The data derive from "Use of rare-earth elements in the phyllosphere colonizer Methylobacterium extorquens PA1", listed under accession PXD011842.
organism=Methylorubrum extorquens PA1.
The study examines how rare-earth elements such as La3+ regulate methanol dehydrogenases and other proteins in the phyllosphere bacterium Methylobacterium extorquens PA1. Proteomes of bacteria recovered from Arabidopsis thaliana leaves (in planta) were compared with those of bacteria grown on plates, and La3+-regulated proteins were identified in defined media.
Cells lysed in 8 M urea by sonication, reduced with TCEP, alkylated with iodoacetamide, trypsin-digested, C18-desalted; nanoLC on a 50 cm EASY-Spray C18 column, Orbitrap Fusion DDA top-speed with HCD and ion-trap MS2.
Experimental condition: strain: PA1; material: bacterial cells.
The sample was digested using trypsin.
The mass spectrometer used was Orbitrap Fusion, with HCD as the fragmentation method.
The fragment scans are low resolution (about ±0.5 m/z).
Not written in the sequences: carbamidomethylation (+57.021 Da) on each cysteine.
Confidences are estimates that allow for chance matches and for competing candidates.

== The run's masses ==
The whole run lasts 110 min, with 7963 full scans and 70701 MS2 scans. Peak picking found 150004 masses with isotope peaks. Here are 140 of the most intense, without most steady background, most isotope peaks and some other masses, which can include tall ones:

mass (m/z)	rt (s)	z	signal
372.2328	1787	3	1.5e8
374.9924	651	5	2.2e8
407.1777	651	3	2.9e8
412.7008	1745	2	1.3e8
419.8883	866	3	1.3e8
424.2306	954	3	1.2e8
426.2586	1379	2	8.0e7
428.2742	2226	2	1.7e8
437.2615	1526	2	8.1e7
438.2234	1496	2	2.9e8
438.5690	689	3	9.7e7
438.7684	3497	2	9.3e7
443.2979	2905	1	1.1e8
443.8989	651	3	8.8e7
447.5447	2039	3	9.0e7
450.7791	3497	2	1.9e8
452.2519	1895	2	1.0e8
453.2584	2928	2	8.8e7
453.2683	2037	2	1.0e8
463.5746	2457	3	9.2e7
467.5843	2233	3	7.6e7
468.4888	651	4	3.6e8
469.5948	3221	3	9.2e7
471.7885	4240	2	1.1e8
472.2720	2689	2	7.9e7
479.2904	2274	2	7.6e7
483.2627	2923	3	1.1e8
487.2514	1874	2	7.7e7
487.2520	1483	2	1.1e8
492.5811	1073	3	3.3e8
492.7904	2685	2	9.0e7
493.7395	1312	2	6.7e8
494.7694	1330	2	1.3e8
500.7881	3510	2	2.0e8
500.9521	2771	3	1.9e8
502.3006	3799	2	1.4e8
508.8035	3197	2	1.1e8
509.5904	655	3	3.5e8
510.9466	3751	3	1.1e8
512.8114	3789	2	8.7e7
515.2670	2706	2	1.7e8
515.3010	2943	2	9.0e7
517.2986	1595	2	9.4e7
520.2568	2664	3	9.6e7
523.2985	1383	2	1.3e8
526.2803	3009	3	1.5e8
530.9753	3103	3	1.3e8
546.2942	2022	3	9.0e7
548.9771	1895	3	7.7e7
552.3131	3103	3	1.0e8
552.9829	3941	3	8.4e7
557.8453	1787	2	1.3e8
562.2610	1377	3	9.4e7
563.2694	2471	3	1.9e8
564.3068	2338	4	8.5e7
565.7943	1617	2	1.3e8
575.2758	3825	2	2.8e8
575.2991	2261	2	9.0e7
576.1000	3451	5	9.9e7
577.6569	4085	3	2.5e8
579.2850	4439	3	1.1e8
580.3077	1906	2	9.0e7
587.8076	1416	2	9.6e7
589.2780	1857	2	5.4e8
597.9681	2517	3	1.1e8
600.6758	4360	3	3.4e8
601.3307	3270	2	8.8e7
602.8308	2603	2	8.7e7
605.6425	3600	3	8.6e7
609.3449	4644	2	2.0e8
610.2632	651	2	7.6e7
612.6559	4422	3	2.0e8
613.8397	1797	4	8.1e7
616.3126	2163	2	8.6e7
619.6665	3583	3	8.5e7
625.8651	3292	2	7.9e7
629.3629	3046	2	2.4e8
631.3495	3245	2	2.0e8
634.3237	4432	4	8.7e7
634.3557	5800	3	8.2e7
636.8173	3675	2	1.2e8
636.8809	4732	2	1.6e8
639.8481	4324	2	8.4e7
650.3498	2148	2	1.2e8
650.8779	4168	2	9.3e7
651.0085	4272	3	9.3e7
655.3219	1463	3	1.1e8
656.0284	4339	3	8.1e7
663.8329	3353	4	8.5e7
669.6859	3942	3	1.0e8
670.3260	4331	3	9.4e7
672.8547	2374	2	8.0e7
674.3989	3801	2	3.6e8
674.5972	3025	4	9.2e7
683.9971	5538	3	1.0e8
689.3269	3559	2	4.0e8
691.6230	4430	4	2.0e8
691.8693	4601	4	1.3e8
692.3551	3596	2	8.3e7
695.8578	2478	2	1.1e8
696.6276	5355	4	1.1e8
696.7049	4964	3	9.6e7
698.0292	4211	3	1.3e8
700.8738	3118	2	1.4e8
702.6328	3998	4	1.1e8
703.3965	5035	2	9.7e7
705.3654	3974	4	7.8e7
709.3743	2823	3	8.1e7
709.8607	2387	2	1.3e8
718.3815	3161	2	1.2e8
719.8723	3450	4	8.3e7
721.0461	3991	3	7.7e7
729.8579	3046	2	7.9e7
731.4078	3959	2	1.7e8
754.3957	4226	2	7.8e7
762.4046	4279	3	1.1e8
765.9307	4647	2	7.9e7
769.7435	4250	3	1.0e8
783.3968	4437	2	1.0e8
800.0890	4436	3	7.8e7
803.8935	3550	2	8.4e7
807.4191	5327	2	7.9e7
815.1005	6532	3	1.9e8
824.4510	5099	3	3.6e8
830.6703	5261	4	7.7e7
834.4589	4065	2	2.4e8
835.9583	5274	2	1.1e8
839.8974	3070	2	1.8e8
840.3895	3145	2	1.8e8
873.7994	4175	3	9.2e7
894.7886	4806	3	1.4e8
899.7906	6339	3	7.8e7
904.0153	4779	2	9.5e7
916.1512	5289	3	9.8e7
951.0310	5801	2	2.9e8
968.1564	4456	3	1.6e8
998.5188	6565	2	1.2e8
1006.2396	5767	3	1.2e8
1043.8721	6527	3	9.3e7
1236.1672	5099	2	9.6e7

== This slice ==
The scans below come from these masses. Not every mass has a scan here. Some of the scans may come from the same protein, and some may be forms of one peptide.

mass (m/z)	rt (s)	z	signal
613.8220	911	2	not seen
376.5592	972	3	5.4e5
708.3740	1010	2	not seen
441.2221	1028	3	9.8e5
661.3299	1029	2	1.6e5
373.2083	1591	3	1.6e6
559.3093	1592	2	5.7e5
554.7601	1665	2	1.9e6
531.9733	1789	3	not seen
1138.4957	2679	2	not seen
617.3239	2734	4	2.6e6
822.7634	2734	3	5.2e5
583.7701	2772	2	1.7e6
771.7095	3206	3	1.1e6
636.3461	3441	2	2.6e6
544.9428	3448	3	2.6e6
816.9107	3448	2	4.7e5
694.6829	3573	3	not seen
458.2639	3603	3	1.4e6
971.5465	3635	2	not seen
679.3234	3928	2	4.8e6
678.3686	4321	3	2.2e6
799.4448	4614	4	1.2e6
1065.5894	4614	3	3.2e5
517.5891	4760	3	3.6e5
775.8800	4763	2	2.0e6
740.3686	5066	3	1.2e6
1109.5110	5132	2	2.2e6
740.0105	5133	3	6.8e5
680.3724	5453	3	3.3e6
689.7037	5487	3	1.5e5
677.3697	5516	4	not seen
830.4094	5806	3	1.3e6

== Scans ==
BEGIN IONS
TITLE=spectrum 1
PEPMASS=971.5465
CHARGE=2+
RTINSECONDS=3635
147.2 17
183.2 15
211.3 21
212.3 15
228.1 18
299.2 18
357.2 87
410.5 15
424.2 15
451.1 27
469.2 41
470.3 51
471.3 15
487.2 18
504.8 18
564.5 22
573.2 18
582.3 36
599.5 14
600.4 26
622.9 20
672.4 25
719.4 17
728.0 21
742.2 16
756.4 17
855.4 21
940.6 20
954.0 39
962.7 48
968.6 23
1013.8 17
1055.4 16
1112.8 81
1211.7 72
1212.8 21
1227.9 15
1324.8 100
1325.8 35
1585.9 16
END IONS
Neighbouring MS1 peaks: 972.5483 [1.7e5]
Ion assignments: y1 +K 147.2, y3 +PI 357.2, y4 +L 470.3, y5 +E 599.5, y8 +KNV 940.6, y10 +GD 1112.8, y11 +V 1211.7, y12 +I 1324.8, y13²⁺ +I 719.4, b13²⁺ 622.9, b14²⁺ +V 672.4, b16 +EL 1585.9, y5-NH3 582.3, b3-H2O 228.1, b4-H2O 299.2, b6-H2O 487.2, b7-H2O 600.4, precursor-H2O²⁺ 962.7, y4 13C 471.3, y11 13C 1212.8, y12 13C 1325.8
Best match: SASASTIIVGDKNVELPIK
Conf.: firm
Next best: -
Protein: Citrate synthase (gltA, A0A1S1NWJ6, Methylorubrum extorquens)

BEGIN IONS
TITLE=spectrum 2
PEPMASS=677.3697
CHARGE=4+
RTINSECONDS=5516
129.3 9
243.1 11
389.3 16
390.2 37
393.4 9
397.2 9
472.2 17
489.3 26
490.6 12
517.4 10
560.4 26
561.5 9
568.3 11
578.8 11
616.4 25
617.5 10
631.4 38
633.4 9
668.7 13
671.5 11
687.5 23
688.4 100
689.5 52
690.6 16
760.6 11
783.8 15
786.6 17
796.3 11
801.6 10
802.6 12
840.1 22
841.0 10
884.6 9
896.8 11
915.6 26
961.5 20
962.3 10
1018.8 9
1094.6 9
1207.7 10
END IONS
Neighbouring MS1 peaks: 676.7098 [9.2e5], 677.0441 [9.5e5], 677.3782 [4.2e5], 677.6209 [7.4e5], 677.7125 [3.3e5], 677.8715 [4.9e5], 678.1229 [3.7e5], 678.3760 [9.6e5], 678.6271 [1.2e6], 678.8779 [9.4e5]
Ion assignments: y3 +LEK 389.3, y4 +Q 517.4, y5 +V 616.4, y6 +A 687.5, y7 +V 786.6, y8 +E 915.6, b5 568.3, b10 1094.6, b11 +I 1207.7, b12²⁺ +K 668.7, b14²⁺ +DD 783.8, b15²⁺ +L 840.1, b16²⁺ +L 896.8, b17²⁺ +E 961.5, y1-H2O 129.3, y5 13C 617.5
Best match: TTHEVLNELGIKDDLLEVAVQLEK
Conf.: firm
Next best: -
Protein: Citrate synthase (gltA, A0A1S1NWJ6, Methylorubrum extorquens)

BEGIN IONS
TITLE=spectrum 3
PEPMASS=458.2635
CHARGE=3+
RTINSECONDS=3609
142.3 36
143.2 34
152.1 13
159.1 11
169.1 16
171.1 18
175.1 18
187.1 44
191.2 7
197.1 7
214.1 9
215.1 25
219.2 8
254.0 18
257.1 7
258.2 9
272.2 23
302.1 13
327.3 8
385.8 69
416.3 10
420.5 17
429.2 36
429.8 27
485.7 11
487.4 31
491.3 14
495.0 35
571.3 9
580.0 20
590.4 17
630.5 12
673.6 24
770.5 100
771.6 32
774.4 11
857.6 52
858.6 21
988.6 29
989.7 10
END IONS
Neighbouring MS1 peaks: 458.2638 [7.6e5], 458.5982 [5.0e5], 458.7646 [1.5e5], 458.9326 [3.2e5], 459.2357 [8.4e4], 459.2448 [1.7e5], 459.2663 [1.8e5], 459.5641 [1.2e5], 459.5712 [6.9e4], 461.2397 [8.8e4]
Ion assignments: y1 +R 175.1, y2²⁺ +K 152.1, y3 +L 416.3, y4 +A 487.4, y5 +W 673.6, y6 +P 770.5, y6²⁺ 385.8, y7 +S 857.6, y7²⁺ 429.2, y8 +M 988.6, y8²⁺ 495.0, y10²⁺ +GL 580.0, y11²⁺ +T 630.5, b2 +LT 215.1, b3 +G 272.2, b6²⁺ +LMS 302.1, b2-H2O 197.1, a2 187.1, W immonium 159.1, y6 13C 771.6, y7 13C 858.6, y8 13C 989.7
Best match: LTGLMSPWALKR
Conf.: firm
Next best: -
Protein: PrkA family serine protein kinase (BK022_07615, A0A1S1P685, Methylorubrum extorquens)

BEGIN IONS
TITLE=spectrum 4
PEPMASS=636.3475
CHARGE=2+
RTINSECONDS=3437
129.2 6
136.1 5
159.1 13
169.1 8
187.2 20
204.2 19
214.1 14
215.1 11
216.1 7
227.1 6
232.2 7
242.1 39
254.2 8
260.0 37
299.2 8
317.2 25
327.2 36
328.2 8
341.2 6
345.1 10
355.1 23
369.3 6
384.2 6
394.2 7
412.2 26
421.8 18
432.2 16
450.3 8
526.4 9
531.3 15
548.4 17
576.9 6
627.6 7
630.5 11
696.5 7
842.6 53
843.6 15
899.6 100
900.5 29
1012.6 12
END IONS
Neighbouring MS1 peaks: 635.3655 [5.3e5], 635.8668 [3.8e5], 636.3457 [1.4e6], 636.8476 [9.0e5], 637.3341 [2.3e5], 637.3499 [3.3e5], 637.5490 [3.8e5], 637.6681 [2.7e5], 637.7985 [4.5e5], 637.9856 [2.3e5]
Ion assignments: y2 +GK 204.2, y3 +I 317.2, y4 +D 432.2, y5 +V 531.3, y6 +V 630.5, y8 +PD 842.6, y8²⁺ 421.8, y9 +G 899.6, y9²⁺ 450.3, y10 +I 1012.6, b2 +TG 159.1, b3 +T 260.0, y1-H2O 129.2, y2-NH3 187.2, y3-H2O 299.2, y11-H2O²⁺ 548.4, y12-H2O²⁺ 576.9, b3-H2O 242.1, b4-H2O 355.1, b5-H2O 412.2, a3 232.2, a4 345.1, precursor-H2O²⁺ 627.6, y8 13C 843.6, y9 13C 900.5
Best match: TGTIGPDVVDIGK
Conf.: firm
Next best: -
Protein: Citrate synthase (gltA, A0A1S1NWJ6, Methylorubrum extorquens)

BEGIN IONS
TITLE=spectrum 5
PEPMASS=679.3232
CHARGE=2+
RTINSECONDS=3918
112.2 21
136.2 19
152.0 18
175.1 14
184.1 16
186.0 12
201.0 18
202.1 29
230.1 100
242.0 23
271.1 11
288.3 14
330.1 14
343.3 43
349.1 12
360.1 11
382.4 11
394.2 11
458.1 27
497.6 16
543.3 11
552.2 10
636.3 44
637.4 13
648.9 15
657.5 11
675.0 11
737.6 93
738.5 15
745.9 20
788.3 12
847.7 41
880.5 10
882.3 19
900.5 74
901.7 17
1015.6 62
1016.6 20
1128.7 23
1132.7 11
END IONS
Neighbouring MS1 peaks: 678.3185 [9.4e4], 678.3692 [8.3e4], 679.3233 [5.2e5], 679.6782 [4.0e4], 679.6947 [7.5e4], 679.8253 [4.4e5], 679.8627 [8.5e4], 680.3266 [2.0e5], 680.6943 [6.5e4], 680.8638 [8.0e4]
Ion assignments: y1 +R 175.1, y2 +L 288.3, y5 +SNF 636.3, y6 +T 737.6, y7 +Y 900.5, y8 +D 1015.6, y9 +L 1128.7, b2 +ND 230.1, b3 +L 343.3, b4 +D 458.1, y2-NH3 271.1, a2 202.1, Y immonium 136.2, y5 13C 637.4, y6 13C 738.5, y7 13C 901.7, y8 13C 1016.6
Best match: NDLDYTSNFLR
Conf.: firm
Next best: -
Protein: Citrate synthase (gltA, A0A1S1NWJ6, Methylorubrum extorquens)

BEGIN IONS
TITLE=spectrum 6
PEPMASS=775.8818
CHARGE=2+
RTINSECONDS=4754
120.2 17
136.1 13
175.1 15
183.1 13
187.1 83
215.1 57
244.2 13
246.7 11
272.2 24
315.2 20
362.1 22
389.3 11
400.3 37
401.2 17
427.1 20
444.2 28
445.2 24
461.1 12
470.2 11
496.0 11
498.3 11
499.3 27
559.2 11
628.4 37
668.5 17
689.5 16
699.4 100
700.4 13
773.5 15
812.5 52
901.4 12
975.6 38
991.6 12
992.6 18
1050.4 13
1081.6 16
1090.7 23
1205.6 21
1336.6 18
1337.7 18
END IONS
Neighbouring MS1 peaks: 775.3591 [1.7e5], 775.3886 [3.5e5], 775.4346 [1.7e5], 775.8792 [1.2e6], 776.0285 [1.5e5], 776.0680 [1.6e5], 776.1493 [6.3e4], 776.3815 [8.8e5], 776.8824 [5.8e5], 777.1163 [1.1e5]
Ion assignments: y1 +R 175.1, y2 +P 272.2, y3 +Q 400.3, y4 +V 499.3, y5 +E 628.4, y6 +A 699.4, y7 +L 812.5, y8 +Y 975.6, y9 +D 1090.7, y10 +D 1205.6, y11 +M 1336.6, b2 +TL 215.1, b4 +MD 461.1, b4-NH3 444.2, b5-NH3 559.2, a2 187.1, Y immonium 136.1, y6 13C 700.4, y11 13C 1337.7
Best match: TLMDDYLAEVQPR
Conf.: firm
Next best: -
Protein: Branched-chain-amino-acid aminotransferase (ilvE, A0A1P8QTZ3, Methylorubrum extorquens)

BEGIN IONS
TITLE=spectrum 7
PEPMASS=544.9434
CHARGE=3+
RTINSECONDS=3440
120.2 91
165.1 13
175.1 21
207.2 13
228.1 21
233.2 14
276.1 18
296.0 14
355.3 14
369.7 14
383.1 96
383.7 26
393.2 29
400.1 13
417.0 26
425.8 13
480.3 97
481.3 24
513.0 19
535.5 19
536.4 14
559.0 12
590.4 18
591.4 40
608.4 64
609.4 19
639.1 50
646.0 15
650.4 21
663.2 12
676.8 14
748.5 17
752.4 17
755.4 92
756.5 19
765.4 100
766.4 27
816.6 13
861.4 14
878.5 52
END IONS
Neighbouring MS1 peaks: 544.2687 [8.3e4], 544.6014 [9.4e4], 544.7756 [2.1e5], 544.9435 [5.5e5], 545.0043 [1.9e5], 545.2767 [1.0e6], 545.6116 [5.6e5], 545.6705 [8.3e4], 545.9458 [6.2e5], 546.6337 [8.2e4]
Ion assignments: y1 +R 175.1, y3 +FA 393.2, y4 +S 480.3, y5 +Q 608.4, y6 +F 755.4, b6 650.4, b7 +D 765.4, b7²⁺ 383.1, b8 +L 878.5, y2-H2O 228.1, y5-H2O 590.4, y7-H2O²⁺ 425.8, F immonium 120.2, y4 13C 481.3, y5 13C 609.4, y6 13C 756.5, b7 13C 766.4
Best match: PLHSTNDLFQSFAR
Conf.: firm
Next best: -
Protein: PrkA family serine protein kinase (BK022_07615, A0A1S1P685, Methylorubrum extorquens)

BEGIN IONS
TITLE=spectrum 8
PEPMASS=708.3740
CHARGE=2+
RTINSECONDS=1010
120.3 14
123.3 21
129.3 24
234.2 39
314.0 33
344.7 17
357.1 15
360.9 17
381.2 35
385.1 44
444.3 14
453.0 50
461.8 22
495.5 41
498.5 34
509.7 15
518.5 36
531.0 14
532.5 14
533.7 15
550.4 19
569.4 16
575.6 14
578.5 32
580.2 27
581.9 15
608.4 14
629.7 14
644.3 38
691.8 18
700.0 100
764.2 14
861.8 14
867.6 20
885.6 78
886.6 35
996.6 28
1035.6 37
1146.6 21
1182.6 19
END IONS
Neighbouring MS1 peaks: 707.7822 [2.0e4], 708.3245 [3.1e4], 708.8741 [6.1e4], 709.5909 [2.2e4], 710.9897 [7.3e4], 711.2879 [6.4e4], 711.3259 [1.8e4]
Ion assignments: y2 +SK 234.2, y3 +F 381.2, y5 +NL 608.4, y10 1146.6, b8²⁺ 461.8, b9 +L 1035.6, b10 +F 1182.6, b9²⁺ or b4-H2O 518.5, F immonium 120.3
Best match: LREHANSNLFSK
Conf.: firm
Next best: -
Protein: PrkA family serine protein kinase (BK022_07615, A0A1S1P685, Methylorubrum extorquens)

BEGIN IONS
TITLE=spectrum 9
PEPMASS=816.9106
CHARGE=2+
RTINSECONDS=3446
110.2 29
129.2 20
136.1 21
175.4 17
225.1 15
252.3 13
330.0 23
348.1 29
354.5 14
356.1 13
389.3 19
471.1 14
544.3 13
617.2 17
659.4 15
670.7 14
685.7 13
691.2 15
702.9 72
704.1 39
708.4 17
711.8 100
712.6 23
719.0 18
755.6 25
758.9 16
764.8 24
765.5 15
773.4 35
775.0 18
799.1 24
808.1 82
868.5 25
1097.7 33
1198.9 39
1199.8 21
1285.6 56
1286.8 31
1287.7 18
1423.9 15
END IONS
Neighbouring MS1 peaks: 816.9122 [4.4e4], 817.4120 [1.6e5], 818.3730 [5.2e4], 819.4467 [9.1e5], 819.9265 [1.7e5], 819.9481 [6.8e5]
Same neutral mass as scan 7, in a different charge state and at about the same time. The peaks in common include scan 7's b7, y1 and y6.
Ion assignments: y1 +R 175.4, y6 755.6, y7 +L 868.5, y9 +ND 1097.7, y10 +T 1198.9, y11 +S 1285.6, y12²⁺ +H 711.8, b3 +PLH 348.1, b7 765.5, y12-H2O²⁺ 702.9, precursor-H2O²⁺ 808.1, H immonium 110.2, y10 13C 1199.8, y11 13C 1286.8
Best match: PLHSTNDLFQSFAR
Conf.: firm
Next best: -
Protein: PrkA family serine protein kinase (BK022_07615, A0A1S1P685, Methylorubrum extorquens)

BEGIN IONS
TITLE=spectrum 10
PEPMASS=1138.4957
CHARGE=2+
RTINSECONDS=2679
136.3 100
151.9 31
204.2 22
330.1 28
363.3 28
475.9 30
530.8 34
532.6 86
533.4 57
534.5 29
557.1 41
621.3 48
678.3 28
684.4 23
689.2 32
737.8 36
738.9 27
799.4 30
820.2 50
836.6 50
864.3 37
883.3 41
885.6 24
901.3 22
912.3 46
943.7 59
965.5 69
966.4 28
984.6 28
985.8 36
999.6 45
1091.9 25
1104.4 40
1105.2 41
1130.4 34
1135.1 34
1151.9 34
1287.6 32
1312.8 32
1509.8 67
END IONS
Ion assignments: y3 +STR 363.3, y8 836.6, y9 +E 965.5, y15 1509.8, b3-NH3 330.1, b5-H2O 621.3, b7-H2O 864.3, y17²⁺ or b17²⁺ 901.3, precursor-NH3²⁺ 1130.4, Y immonium 136.3
Best match: SMQEYKDTGGVDEGMDGISTR
Conf.: good
Next best: -
Protein: PrkA family serine protein kinase (BK022_07615, A0A1S1P685, Methylorubrum extorquens)

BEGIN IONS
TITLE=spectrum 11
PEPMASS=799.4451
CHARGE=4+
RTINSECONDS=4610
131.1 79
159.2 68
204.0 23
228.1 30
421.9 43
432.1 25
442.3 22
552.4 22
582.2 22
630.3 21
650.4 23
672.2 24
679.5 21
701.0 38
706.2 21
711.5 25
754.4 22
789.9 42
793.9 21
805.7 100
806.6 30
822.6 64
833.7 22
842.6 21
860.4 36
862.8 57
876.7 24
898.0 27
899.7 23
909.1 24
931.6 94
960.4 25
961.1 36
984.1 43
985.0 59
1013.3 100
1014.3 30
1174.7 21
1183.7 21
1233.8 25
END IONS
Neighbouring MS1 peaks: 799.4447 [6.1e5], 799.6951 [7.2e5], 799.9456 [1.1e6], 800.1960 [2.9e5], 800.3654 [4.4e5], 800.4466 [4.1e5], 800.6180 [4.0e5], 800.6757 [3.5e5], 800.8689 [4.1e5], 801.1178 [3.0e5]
Relative to scan 4, the neutral mass is about 1923.07 Da heavier. Shared peaks include scan 4's y2, y4, y6, y8, y8²⁺ and y9.
Ion assignments: y2 +GK 204.0, y4 +DI 432.1, y6 +VV 630.3, y8 +PD 842.6, y8²⁺ 421.9, y9 +G 899.7, y16²⁺ 805.7, y24³⁺ 822.6, y27³⁺ +TII 931.6, y29³⁺ +AS 984.1, b2 +SA 159.2, b14²⁺ 672.2, b16²⁺ +EL 793.9, b20²⁺ 1013.3, b3-H2O 228.1, a2 131.1, y28³⁺ or b29³⁺ 960.4
Best match: SASASTIIVGDKNVELPIKTGTIGPDVVDIGK
Conf.: good
Next best: -
Protein: Citrate synthase (gltA, A0A1S1NWJ6, Methylorubrum extorquens)

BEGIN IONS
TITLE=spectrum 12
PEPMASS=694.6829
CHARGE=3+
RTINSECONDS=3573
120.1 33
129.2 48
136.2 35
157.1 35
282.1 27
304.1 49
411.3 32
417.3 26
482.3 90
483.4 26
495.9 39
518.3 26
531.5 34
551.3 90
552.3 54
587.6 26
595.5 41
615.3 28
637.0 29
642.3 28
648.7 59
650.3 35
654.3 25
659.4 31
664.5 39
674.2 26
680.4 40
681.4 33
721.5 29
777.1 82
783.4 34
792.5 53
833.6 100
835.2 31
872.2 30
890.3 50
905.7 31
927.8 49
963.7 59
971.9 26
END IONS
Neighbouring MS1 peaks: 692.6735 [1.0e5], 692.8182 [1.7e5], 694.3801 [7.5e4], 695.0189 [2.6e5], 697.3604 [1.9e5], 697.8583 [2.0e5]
Ion assignments: y5²⁺ 282.1, y6 +S 650.3, y7 +A 721.5, y8 +N 835.2, y9²⁺ +Q 482.3, y14²⁺ 777.1, y14³⁺ 518.3, y15²⁺ +L 833.6, y16²⁺ +I 890.3, y17²⁺ +F 963.7, b1 +[Carbamyl]-I 157.1, b2 +F 304.1, b3 +I 417.3, b8²⁺ 495.9, a1 129.2, y11²⁺ or b10-H2O²⁺ 615.3, b17³⁺ or y17-H2O³⁺ 637.0, F immonium 120.1
Best match: [Carbamyl]-IFILHADHEQNASTSTVR
Conf.: good
Next best: -
Protein: Citrate synthase (gltA, A0A1S1NWJ6, Methylorubrum extorquens)

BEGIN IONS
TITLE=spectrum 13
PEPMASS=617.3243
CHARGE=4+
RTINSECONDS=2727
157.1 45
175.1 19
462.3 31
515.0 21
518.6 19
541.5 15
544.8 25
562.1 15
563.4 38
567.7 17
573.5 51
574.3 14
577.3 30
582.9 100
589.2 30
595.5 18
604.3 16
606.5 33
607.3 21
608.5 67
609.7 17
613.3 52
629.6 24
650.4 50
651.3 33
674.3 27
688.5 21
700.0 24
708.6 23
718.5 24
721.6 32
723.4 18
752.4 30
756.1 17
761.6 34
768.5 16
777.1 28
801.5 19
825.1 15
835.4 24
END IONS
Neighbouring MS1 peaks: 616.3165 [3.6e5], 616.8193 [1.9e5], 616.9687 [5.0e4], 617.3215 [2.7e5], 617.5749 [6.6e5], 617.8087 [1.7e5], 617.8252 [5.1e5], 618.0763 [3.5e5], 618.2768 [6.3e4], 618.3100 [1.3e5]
Compared with scan 12, this peptide measures about 384.24 Da heavier. The peaks in common include scan 12's y6, y7, y8, y14²⁺ and y14³⁺. Moved by the same mass: that scan's b1 to 541.5 (b5 here), b2 to 688.5 (b6 here), b3 to 801.5 (b7 here).
Ion assignments: y1 +R 175.1, y4 +STV 462.3, y5 +T 563.4, y6 +S 650.4, y7 +A 721.6, y8 +N 835.4, y13²⁺ 708.6, y14²⁺ +H 777.1, y14³⁺ 518.6, y19³⁺ 723.4, y20³⁺ +D 761.6, b5 541.5, b6 +F 688.5, b7 +I 801.5, b10²⁺ +LHA 562.1, b13²⁺ +DHE 752.4, b14³⁺ +Q 544.8, b15³⁺ +N 582.9, y1-H2O or a2 157.1, b16³⁺ or y11-H2O²⁺ 606.5
Best match: ALDKIFILHADHEQNASTSTVR
Conf.: firm
Next best: -
Protein: Citrate synthase (gltA, A0A1S1NWJ6, Methylorubrum extorquens)

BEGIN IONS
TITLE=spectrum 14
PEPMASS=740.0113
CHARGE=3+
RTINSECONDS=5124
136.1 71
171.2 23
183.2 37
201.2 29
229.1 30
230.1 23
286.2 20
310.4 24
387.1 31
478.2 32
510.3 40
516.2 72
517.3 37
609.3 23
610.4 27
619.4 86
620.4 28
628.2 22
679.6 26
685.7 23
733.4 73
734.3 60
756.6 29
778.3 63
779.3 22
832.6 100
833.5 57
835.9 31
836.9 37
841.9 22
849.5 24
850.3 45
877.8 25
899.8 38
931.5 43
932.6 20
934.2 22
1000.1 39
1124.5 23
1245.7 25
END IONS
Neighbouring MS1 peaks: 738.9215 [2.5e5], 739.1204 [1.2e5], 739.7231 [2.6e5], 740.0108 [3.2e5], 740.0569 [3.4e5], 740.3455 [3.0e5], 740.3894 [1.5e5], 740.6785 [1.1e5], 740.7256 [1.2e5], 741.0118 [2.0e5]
Ion assignments: y5 619.4, y5²⁺ 310.4, y6 +N 733.4, y7 +V 832.6, y8 +V 931.5, b4 510.3, b5 +V 609.3, b9 1124.5, y2-NH3 229.1, Y immonium 136.1, y5 13C 620.4, y7 13C 833.5, y8 13C 932.6
Best match: MCFAVPCEEYVVNPIYAR
Conf.: good
Next best: -
Protein: Citrate synthase (gltA, A0A1S1NWJ6, Methylorubrum extorquens)

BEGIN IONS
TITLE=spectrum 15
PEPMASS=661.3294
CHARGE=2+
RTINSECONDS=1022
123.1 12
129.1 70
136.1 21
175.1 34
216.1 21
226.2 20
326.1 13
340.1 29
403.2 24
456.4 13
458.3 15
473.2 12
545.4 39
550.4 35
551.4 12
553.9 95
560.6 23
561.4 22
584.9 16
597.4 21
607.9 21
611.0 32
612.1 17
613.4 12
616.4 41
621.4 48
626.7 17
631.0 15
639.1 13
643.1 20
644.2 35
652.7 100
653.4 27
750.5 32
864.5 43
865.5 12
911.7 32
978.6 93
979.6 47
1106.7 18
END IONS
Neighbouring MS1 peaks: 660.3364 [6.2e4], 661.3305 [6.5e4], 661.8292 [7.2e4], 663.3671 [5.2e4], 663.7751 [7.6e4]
Ion assignments: y1 +R 175.1, y3 +ID 403.2, y4 +F 550.4, y5 +A 621.4, y6 +E 750.5, y7 +N 864.5, y8 +N 978.6, y9 +K 1106.7, y9²⁺ 553.9, y10²⁺ +N 611.0, b2 +TN 216.1, b4 +KN 458.3, b3-H2O 326.1, precursor-H2O²⁺ 652.7, y4 13C 551.4, y7 13C 865.5, y8 13C 979.6
Best match: TNKNNEAFIDR
Conf.: firm
Next best: -
Protein: PrkA family serine protein kinase (BK022_07615, A0A1S1P685, Methylorubrum extorquens)

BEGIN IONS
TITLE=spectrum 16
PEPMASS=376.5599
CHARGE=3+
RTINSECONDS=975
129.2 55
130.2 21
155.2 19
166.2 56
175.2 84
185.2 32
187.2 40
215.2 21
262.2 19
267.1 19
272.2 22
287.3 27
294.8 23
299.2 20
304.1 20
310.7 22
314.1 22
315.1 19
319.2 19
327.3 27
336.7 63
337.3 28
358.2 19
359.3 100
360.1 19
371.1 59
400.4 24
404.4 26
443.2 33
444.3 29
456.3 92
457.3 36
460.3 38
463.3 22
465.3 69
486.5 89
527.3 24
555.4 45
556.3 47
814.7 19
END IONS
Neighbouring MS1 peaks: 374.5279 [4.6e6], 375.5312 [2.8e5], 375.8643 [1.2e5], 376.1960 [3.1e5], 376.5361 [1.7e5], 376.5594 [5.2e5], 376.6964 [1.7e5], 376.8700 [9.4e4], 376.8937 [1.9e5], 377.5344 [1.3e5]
Ion assignments: y1 +R 175.2, y2²⁺ +R 166.2, y3 +E 460.3, y4²⁺ +I 287.3, y5²⁺ +V 336.7, y8²⁺ +GIE 486.5, b3 +RGI 327.3, b4 +E 456.3, b5 +V 555.4, a1 129.2, a3 299.2, b4 13C 457.3
Best match: RGIEVIERR
Conf.: firm
Next best: -
Protein: Branched-chain-amino-acid aminotransferase (ilvE, A0A1P8QTZ3, Methylorubrum extorquens)

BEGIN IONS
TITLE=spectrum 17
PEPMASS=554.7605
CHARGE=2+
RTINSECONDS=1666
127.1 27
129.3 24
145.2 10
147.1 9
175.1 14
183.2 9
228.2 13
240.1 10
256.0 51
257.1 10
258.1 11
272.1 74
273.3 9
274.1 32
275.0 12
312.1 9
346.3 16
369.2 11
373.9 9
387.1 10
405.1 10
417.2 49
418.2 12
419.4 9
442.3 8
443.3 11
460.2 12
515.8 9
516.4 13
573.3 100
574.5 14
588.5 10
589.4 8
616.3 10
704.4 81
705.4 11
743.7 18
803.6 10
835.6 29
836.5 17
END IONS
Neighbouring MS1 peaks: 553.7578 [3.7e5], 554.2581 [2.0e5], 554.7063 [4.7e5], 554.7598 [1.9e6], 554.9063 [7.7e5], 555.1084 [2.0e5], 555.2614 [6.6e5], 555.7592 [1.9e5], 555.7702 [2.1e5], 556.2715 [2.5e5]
Ion assignments: y1 +K 147.1, y3 +AQ 346.3, y4 +A 417.2, y5 +V 516.4, y6 +G 573.3, y7 +M 704.4, b2 +GS 145.2, b3 +E 274.1, b4 +M 405.1, b2-H2O 127.1, b3-H2O 256.0, b4-H2O 387.1, y4 13C 418.2, y6 13C 574.5, y7 13C 705.4
Best match: GSEMMGVAAQK
Conf.: firm
Next best: -
Protein: Branched-chain-amino-acid aminotransferase (ilvE, A0A1P8QTZ3, Methylorubrum extorquens)

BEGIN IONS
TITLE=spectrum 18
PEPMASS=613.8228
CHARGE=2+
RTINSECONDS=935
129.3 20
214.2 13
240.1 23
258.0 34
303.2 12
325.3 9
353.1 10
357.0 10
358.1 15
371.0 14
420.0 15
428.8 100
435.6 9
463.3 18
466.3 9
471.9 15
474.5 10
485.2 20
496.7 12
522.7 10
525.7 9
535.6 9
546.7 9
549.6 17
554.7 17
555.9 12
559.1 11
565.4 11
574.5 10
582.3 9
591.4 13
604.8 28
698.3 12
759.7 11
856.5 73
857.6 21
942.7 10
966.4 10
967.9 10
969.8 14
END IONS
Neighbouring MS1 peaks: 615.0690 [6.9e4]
Ion assignments: y2 +KR 303.2, y6 759.7, y7 +P 856.5, y7²⁺ 428.8, y8 +L 969.8, y9²⁺ +Q 549.6, b2 +EQ 258.0, b5 +LPP 565.4, b2-H2O 240.1, b3-H2O 353.1, precursor-H2O²⁺ 604.8, y7 13C 857.6
Best match: EQLPPETEKR
Conf.: firm
Next best: -
Protein: PrkA family serine protein kinase (BK022_07615, A0A1S1P685, Methylorubrum extorquens)

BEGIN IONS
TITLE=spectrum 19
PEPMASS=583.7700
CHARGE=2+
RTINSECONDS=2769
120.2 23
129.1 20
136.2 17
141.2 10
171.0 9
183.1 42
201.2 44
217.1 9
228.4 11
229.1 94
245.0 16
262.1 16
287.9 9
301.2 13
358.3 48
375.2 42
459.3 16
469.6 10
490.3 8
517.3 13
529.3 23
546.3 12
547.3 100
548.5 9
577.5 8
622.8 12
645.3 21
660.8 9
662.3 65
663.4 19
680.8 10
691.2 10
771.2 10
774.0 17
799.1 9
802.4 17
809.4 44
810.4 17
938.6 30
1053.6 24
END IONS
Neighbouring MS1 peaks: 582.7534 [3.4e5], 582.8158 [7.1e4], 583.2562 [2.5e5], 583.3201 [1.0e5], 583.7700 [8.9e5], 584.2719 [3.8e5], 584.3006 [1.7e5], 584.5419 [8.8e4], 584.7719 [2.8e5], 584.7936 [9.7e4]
Ion assignments: y2 +SR 262.1, y3 +I 375.2, y4 +D 490.3, y5 +G 547.3, y6 +D 662.3, y7 +F 809.4, y8 +E 938.6, y9 +D 1053.6, b2 +LD 229.1, b3 +E 358.3, y5-H2O 529.3, y6-NH3 645.3, a2 201.2, F immonium 120.2, y5 13C 548.5, y6 13C 663.4, y7 13C 810.4
Best match: LDEFDGDISR
Conf.: firm
Next best: -
Protein: PrkA family serine protein kinase (BK022_07615, A0A1S1P685, Methylorubrum extorquens)

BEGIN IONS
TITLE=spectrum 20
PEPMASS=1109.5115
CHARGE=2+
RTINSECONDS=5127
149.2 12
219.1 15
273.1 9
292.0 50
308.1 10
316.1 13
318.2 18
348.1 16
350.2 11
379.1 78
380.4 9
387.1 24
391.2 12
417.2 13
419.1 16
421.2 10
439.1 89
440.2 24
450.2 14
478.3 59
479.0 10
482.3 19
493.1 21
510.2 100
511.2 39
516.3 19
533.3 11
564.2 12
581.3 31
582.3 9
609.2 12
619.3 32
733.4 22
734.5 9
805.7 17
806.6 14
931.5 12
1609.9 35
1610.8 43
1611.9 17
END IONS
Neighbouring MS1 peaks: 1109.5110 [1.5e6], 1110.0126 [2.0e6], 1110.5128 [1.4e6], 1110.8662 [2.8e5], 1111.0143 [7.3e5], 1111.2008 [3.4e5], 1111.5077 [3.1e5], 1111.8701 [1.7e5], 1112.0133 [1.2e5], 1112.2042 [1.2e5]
The same neutral mass as scan 14, in a different charge state and at about the same time. The peaks in common include that scan's b4, b5, y5, y6 and y8.
Ion assignments: y5 619.3, y6 +N 733.4, y8 +VV 931.5, y13 1609.9, y13²⁺ 805.7, b2 +MC 292.0, b3 +F 439.1, b4 +A 510.2, b5 +V 609.2, y3-H2O 391.2, b3-H2O 421.2, b4-NH3 493.1, a4 482.3, a5 581.3, b3 13C 440.2, b4 13C 511.2, y6 13C 734.5, y13 13C 1610.8
Best match: MCFAVPCEEYVVNPIYAR
Conf.: good
Next best: -
Protein: Citrate synthase (gltA, A0A1S1NWJ6, Methylorubrum extorquens)

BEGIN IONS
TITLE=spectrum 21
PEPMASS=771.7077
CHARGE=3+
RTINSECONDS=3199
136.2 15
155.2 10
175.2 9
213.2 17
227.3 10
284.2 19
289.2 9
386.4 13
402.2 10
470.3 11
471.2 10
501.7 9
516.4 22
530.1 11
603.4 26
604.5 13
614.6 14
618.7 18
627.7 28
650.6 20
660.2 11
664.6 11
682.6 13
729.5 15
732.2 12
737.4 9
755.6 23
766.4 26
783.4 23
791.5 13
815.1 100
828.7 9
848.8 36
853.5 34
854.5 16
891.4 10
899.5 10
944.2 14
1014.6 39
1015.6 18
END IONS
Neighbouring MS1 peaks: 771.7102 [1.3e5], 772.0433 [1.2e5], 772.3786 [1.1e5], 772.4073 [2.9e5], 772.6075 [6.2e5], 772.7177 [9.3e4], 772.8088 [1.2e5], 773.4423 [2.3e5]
Ion assignments: y1 +R 175.2, y2 +N 289.2, y3 +L 402.2, y5 +GG 516.4, y6 +S 603.4, y7 +Y 766.4, y8 +S 853.5, y12²⁺ 650.6, b9 1014.6, b8 or b16²⁺ 899.5, Y immonium 136.2, y6 13C 604.5, y8 13C 854.5, b9 13C 1015.6
Best match: RLETLSQADPDAYSYSGGLNR
Conf.: firm
Next best: -
Protein: PrkA family serine protein kinase (BK022_07615, A0A1S1P685, Methylorubrum extorquens)

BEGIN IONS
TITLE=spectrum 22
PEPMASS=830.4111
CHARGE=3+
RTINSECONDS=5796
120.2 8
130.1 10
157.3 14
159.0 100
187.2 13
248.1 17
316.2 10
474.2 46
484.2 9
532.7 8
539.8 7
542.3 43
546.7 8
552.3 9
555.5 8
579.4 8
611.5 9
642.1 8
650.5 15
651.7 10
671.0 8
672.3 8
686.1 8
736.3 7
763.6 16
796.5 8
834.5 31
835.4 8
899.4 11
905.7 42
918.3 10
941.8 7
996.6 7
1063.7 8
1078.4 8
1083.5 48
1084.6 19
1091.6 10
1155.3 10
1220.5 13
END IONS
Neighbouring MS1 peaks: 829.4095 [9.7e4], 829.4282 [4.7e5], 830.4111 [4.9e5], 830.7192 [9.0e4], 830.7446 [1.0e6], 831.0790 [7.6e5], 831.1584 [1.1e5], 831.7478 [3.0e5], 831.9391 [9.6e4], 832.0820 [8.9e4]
Ion assignments: y2 +TK 248.1, y4 +PE 474.2, y6 +FD 736.3, y7 +Y 899.4, y9 +PS 1083.5, y9²⁺ 542.3, b5 579.4, b6 +A 650.5, b7 +I 763.6, b8 +A 834.5, b9 +A 905.7, b10 +W 1091.6, b10²⁺ 546.7, b11 +E 1220.5, y1-NH3 130.1, F immonium 120.2, W immonium 159.0, b8 13C 835.4, y9 13C 1084.6
Best match: NTIHLAIAAWEWPSYFDPETK
Conf.: firm
Next best: -
Protein: Branched-chain-amino-acid aminotransferase (ilvE, A0A1P8QTZ3, Methylorubrum extorquens)

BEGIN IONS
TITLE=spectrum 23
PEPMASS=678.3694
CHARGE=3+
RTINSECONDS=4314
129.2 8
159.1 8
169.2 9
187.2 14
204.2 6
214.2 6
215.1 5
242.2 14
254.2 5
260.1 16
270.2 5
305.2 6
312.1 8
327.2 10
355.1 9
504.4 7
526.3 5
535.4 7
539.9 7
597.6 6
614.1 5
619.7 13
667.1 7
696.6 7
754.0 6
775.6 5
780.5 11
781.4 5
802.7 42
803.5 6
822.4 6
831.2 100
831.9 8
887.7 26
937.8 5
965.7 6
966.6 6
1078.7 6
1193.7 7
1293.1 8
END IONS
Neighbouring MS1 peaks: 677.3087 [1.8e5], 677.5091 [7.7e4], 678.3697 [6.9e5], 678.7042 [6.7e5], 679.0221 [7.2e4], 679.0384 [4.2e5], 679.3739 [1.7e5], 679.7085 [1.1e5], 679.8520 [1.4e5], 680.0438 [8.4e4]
Compared with scan 4, this peptide measures about 761.41 Da heavier. The peaks in common include that scan's b2, b3 and y2. Moved by the same mass, divided by the ion's charge: that scan's y3 to 1078.7 (y10 here), y4 to 1193.7 (y11 here), y8²⁺ to 802.7 (y15²⁺ here), y9²⁺ to 831.2 (y16²⁺ here).
Ion assignments: y2 +GK 204.2, y3 +T 305.2, y5 +AQ 504.4, y7 +LY 780.5, y9 +GK 965.7, y10 +I 1078.7, y10²⁺ 539.9, y11 +D 1193.7, y11²⁺ 597.6, y13²⁺ +VV 696.6, y14²⁺ +D 754.0, y15²⁺ +P 802.7, y16²⁺ +G 831.2, y17²⁺ +I 887.7, b2 +TG 159.1, b3 +T 260.1, y1-H2O 129.2, b3-H2O 242.2, b4-H2O 355.1, y2-NH3 or b4²⁺ 187.2, y7 13C 781.4
Best match: TGTIGPDVVDIGKLYAQTGK
Conf.: firm
Next best: -
Protein: Citrate synthase (gltA, A0A1S1NWJ6, Methylorubrum extorquens)

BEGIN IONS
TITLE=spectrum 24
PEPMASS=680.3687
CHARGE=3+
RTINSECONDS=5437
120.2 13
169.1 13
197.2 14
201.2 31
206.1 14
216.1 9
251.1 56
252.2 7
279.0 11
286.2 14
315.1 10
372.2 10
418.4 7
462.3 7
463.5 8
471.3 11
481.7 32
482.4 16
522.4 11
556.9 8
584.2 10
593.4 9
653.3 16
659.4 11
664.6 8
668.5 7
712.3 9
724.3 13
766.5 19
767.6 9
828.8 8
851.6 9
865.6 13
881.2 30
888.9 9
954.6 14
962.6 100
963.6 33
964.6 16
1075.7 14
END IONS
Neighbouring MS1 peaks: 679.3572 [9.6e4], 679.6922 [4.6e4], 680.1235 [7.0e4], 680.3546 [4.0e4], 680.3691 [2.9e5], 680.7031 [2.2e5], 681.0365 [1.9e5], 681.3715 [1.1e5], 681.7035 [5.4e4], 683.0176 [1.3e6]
Ion assignments: y6 653.3, y7 +I 766.5, y8 +V 865.6, y9 +P 962.6, y9²⁺ 481.7, y10 +L 1075.7, y12²⁺ +EL 659.4, y13²⁺ +E 724.3, y16²⁺ +SQV 881.2, y17²⁺ +F 954.6, b2 +MF 279.0, b5 +SQV 593.4, a2 251.1, F immonium 120.2, y7 13C 767.6, y9 13C 963.6
Best match: MFSQVEELLPVISFGSKK
Conf.: firm
Next best: -
Protein: PrkA family serine protein kinase (BK022_07615, A0A1S1P685, Methylorubrum extorquens)

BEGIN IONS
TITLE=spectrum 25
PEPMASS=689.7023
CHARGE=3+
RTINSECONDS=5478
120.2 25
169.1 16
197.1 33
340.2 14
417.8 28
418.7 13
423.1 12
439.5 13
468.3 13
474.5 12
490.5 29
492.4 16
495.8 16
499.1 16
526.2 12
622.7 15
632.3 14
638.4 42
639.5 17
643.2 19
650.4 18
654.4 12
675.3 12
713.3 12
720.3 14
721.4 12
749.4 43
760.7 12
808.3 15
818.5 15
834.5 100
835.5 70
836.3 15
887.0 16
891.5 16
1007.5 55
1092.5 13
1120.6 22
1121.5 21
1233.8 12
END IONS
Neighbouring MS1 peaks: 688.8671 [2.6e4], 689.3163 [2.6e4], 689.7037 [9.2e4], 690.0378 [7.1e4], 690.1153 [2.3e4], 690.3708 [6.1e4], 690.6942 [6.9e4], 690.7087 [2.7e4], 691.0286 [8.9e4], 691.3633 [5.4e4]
Ion assignments: y6 638.4, y8 +PV 834.5, y8²⁺ 417.8, y9²⁺ +L 474.5, b5 650.4, b6 +V 749.4, b8 +EE 1007.5, b9 +L 1120.6, b10 +L 1233.8, y7-NH3 720.3, b5-H2O 632.3, F immonium 120.2, y6 13C 639.5
Best match: RMFSQVEELLPVISFGSK
Conf.: good
Next best: -
Protein: PrkA family serine protein kinase (BK022_07615, A0A1S1P685, Methylorubrum extorquens)

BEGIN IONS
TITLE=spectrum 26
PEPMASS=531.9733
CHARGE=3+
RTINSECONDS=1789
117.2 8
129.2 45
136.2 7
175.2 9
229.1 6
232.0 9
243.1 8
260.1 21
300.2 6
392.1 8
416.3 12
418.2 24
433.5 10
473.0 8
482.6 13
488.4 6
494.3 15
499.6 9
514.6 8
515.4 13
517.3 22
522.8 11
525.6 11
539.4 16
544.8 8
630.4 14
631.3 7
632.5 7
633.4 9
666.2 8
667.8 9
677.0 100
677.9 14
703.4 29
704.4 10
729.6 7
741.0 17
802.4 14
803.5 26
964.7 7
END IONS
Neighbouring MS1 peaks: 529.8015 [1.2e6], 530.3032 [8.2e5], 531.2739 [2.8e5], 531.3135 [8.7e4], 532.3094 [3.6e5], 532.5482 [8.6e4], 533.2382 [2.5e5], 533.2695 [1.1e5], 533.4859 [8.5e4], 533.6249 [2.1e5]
Ion assignments: y1 +R 175.2, y2 +G 232.0, y4 +GE 418.2, y5 +V 517.3, y6 +L 630.4, y7 +V 729.6, y13²⁺ 677.0, y14²⁺ +K 741.0, y14³⁺ 494.3, b8²⁺ 433.5, b9 +V 964.7, b9²⁺ 482.6, b10²⁺ +L 539.4, y6 13C 631.3
Best match: LKGRPPTDVLVGEGR
Conf.: firm
Next best: -
Protein: Lipoprotein (KEC54_26630, A0AAX3WH09, Methylorubrum extorquens)

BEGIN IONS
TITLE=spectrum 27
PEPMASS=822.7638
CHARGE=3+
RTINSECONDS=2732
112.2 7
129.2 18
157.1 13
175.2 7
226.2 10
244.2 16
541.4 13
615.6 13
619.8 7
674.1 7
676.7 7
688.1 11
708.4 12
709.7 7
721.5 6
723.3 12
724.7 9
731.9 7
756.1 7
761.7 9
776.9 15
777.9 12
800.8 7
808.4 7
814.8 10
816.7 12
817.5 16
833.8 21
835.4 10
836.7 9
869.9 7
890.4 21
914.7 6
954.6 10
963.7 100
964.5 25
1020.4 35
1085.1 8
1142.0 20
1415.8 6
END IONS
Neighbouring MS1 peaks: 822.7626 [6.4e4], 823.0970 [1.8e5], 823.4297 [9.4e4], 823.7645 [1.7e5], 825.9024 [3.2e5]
Same neutral mass as scan 13, in a different charge state and at about the same time. Recurring here: scan 13's b5, y1, y7, y8, y13²⁺, y14²⁺, y19³⁺ and y20³⁺.
Ion assignments: y1 +R 175.2, y7 721.5, y8 +N 835.4, y11²⁺ +HEQ 615.6, y13 +AD 1415.8, y13²⁺ 708.4, y14²⁺ +H 776.9, y15²⁺ +L 833.8, y16²⁺ +I 890.4, y17²⁺ +F 963.7, y18²⁺ +I 1020.4, y19³⁺ +K 723.3, y20²⁺ +D 1142.0, y20³⁺ 761.7, b5 541.4, b8 +FIL 914.7, b11²⁺ +HAD 619.8, b12²⁺ +H 688.1, b20³⁺ 731.9, y17-H2O²⁺ 954.6, a2 or y1-H2O 157.1
Best match: ALDKIFILHADHEQNASTSTVR
Conf.: firm
Next best: -
Protein: Citrate synthase (gltA, A0A1S1NWJ6, Methylorubrum extorquens)

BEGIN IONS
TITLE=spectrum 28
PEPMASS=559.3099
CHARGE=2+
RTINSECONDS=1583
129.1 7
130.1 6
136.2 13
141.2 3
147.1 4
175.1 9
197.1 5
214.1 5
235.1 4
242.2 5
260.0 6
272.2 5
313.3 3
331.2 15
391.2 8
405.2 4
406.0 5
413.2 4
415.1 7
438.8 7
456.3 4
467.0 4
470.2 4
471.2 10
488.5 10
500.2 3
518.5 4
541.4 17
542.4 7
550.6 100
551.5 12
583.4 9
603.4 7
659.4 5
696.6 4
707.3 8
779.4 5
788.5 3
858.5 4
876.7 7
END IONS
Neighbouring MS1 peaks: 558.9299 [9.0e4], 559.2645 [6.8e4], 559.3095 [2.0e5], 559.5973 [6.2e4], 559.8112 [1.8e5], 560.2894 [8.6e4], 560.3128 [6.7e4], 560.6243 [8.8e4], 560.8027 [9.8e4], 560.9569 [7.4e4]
Ion assignments: y1 +R 175.1, y2 +R 331.2, y4²⁺ +PD 272.2, y7 +YIG 876.7, y7²⁺ 438.8, b2 +QL 242.2, b3 +Y 405.2, b4 +I 518.5, y2-H2O 313.3, y5-NH3 583.4, y7-H2O 858.5, b4-H2O 500.2, a2 214.1, precursor-H2O²⁺ 550.6, Y immonium 136.2
Best match: QLYIGPDRR
Conf.: firm
Next best: -
Protein: Citrate synthase (gltA, A0A1S1NWJ6, Methylorubrum extorquens)

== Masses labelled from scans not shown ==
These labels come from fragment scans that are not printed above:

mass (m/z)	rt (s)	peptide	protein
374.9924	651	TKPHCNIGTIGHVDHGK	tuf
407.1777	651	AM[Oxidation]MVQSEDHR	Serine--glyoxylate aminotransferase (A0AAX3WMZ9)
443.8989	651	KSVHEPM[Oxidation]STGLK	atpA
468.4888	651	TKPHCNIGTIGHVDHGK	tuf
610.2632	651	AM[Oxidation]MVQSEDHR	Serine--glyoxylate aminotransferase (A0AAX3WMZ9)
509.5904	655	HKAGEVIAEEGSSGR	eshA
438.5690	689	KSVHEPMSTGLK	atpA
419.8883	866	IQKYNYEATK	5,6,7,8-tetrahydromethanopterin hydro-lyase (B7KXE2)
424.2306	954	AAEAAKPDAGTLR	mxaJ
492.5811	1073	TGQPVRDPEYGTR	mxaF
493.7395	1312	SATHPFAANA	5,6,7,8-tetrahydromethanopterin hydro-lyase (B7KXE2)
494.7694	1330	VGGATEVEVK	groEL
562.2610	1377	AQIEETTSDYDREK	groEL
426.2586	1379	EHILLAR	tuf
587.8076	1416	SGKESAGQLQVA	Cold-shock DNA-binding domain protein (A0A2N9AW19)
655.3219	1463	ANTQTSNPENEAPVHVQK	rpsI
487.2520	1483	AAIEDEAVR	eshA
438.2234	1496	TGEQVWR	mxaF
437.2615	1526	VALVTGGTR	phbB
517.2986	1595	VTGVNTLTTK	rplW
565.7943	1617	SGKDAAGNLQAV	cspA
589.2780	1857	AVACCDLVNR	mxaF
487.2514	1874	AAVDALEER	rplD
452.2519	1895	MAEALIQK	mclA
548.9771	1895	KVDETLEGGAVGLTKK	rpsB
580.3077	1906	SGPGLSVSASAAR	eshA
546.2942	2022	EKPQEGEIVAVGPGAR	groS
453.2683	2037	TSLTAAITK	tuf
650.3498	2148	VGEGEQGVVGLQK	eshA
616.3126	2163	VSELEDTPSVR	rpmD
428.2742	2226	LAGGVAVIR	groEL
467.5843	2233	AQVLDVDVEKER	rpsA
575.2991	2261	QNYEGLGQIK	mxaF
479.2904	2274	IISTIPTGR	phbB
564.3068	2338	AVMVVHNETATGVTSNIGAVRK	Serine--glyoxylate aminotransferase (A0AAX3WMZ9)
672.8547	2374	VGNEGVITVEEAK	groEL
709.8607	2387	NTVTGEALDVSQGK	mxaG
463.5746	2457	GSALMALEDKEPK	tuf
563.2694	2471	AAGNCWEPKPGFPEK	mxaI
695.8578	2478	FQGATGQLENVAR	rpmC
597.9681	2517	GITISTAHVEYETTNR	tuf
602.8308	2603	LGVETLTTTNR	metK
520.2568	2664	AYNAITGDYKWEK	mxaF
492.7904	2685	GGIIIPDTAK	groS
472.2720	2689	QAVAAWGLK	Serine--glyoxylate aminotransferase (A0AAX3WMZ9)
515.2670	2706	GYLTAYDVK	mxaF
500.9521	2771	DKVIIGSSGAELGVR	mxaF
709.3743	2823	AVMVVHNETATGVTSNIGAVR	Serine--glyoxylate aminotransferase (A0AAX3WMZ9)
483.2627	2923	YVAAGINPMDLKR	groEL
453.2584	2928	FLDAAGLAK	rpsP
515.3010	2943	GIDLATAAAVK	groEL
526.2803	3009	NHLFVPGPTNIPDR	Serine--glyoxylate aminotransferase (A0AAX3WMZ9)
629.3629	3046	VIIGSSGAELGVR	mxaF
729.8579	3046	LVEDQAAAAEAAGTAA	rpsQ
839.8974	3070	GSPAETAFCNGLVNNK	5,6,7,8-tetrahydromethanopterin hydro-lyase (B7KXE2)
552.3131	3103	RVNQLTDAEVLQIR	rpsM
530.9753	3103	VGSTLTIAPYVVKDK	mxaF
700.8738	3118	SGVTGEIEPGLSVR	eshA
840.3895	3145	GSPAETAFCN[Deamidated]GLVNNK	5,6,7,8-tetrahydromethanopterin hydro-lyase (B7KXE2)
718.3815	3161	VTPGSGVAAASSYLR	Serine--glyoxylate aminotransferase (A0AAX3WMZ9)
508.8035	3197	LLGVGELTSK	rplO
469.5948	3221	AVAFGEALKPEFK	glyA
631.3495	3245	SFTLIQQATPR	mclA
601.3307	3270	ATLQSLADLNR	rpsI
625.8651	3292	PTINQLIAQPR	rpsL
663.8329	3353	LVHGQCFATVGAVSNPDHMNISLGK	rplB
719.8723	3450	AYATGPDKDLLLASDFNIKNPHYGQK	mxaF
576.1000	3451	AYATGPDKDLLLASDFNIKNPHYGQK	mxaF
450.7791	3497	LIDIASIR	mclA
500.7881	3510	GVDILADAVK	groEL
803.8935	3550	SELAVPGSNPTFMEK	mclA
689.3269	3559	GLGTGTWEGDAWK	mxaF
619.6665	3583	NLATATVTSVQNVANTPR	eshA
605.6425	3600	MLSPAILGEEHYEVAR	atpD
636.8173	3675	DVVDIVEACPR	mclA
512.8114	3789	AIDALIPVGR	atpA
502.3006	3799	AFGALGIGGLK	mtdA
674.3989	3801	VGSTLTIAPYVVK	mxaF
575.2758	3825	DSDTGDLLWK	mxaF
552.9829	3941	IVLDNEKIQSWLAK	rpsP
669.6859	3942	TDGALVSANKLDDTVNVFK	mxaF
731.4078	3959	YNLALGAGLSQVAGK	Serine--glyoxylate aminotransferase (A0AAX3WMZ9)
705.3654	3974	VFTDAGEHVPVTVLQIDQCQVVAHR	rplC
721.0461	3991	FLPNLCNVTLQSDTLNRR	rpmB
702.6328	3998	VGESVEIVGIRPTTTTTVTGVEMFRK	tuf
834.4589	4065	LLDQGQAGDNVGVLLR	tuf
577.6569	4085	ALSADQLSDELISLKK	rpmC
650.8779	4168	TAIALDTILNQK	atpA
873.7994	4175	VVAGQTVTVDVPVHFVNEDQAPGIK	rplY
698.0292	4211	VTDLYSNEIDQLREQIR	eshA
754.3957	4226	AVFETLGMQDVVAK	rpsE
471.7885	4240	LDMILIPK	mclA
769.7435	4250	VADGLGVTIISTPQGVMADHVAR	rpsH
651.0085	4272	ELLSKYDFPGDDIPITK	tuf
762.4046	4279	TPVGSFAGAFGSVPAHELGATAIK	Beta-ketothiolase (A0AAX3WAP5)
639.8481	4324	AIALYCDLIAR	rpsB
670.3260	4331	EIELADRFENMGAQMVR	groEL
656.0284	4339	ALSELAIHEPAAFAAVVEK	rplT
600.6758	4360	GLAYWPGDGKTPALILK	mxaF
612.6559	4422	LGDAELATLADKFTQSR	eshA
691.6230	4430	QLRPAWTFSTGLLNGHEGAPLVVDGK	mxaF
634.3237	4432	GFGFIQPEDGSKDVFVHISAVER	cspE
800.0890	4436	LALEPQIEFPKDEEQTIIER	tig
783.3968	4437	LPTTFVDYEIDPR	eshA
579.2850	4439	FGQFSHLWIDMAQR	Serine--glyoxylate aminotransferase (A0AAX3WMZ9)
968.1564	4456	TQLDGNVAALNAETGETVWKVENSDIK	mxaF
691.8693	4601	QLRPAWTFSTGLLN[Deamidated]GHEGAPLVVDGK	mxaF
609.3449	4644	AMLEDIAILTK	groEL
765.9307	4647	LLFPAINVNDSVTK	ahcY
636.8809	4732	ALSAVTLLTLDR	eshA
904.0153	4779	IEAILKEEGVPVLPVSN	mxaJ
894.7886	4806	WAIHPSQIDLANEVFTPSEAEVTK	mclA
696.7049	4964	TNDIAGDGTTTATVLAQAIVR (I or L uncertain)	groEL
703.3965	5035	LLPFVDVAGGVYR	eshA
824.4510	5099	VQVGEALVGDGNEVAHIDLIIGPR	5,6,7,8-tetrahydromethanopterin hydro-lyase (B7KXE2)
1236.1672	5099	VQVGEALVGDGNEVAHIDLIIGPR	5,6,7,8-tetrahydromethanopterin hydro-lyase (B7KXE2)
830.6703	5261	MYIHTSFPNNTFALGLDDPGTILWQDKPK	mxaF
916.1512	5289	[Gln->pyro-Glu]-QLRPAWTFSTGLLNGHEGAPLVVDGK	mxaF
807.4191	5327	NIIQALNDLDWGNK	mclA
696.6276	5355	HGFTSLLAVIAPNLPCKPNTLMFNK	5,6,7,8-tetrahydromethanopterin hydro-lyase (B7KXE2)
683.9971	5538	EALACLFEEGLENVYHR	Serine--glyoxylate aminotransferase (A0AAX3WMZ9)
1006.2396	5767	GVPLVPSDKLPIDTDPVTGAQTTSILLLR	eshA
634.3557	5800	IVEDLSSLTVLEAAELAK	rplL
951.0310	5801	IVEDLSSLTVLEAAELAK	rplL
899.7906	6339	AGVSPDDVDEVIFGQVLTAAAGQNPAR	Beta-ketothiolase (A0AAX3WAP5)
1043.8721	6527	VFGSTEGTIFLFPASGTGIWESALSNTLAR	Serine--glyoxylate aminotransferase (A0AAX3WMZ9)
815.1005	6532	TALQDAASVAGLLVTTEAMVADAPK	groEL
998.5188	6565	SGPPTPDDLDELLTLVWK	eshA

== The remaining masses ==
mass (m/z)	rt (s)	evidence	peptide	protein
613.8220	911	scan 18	EQLPPETEKR	PrkA family serine protein kinase (A0A1S1P685)
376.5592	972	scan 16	RGIEVIERR	ilvE
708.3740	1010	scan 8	LREHANSNLFSK	PrkA family serine protein kinase (A0A1S1P685)
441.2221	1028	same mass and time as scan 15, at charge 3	TNKNNEAFIDR	PrkA family serine protein kinase (A0A1S1P685)
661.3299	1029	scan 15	TNKNNEAFIDR	PrkA family serine protein kinase (A0A1S1P685)
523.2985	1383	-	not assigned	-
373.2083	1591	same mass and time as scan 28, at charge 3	QLYIGPDRR	gltA
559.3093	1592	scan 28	QLYIGPDRR	gltA
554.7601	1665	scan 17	GSEMMGVAAQK	ilvE
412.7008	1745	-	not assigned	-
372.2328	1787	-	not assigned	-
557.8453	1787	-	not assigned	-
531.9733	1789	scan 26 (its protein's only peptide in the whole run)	LKGRPPTDVLVGEGR	Lipoprotein (A0AAX3WH09) (rests on one peptide)
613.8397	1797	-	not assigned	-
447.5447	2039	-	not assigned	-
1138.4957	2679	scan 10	SMQEYKDTGGVDEGMDGISTR	PrkA family serine protein kinase (A0A1S1P685)
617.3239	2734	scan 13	ALDKIFILHADHEQNASTSTVR	gltA
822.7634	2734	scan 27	ALDKIFILHADHEQNASTSTVR	gltA
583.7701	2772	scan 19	LDEFDGDISR	PrkA family serine protein kinase (A0A1S1P685)
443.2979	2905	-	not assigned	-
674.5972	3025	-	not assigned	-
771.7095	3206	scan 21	RLETLSQADPDAYSYSGGLNR	PrkA family serine protein kinase (A0A1S1P685)
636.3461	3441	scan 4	TGTIGPDVVDIGK	gltA
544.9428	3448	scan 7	PLHSTNDLFQSFAR	PrkA family serine protein kinase (A0A1S1P685)
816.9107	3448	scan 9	PLHSTNDLFQSFAR	PrkA family serine protein kinase (A0A1S1P685)
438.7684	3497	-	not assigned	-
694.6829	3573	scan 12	[Carbamyl]-IFILHADHEQNASTSTVR	gltA
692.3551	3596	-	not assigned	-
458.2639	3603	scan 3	LTGLMSPWALKR	PrkA family serine protein kinase (A0A1S1P685)
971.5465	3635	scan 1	SASASTIIVGDKNVELPIK	gltA
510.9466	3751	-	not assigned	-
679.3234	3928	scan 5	NDLDYTSNFLR	gltA
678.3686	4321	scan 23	TGTIGPDVVDIGKLYAQTGK	gltA
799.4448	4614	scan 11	SASASTIIVGDKNVELPIKTGTIGPDVVDIGK	gltA
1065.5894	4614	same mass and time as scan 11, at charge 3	SASASTIIVGDKNVELPIKTGTIGPDVVDIGK	gltA
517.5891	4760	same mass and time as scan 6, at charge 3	TLMDDYLAEVQPR	ilvE
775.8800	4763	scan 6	TLMDDYLAEVQPR	ilvE
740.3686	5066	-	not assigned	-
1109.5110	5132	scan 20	MCFAVPCEEYVVNPIYAR	gltA
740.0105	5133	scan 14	MCFAVPCEEYVVNPIYAR	gltA
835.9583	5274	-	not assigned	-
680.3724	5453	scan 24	MFSQVEELLPVISFGSKK	PrkA family serine protein kinase (A0A1S1P685)
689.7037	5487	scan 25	RMFSQVEELLPVISFGSK	PrkA family serine protein kinase (A0A1S1P685)
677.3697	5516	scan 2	TTHEVLNELGIKDDLLEVAVQLEK	gltA
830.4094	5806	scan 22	NTIHLAIAAWEWPSYFDPETK	ilvE

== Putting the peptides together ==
- Scans 1, 2, 4, 5, 11, 12, 13, 14, 20, 23, 27 and 28: 10 peptides of Citrate synthase (gltA, A0A1S1NWJ6, Methylorubrum extorquens). These scans cover residues 2-40, 190-240, 322-345 and 412-420 of its 429 residues.
- Scans 3, 7, 8, 9, 10, 15, 18, 19, 21, 24 and 25: 10 peptides of PrkA family serine protein kinase (BK022_07615, A0A1S1P685, Methylorubrum extorquens). These scans cover residues 2-15, 178-199, 239-259, 319-329, 379-390, 408-428, 463-472 and 593-611 of its 650 residues.
- Scans 6, 16, 17 and 22: 4 peptides of Branched-chain-amino-acid aminotransferase (ilvE, A0A1P8QTZ3, Methylorubrum extorquens). These scans cover residues 104-135, 231-239 and 279-291 of its 295 residues.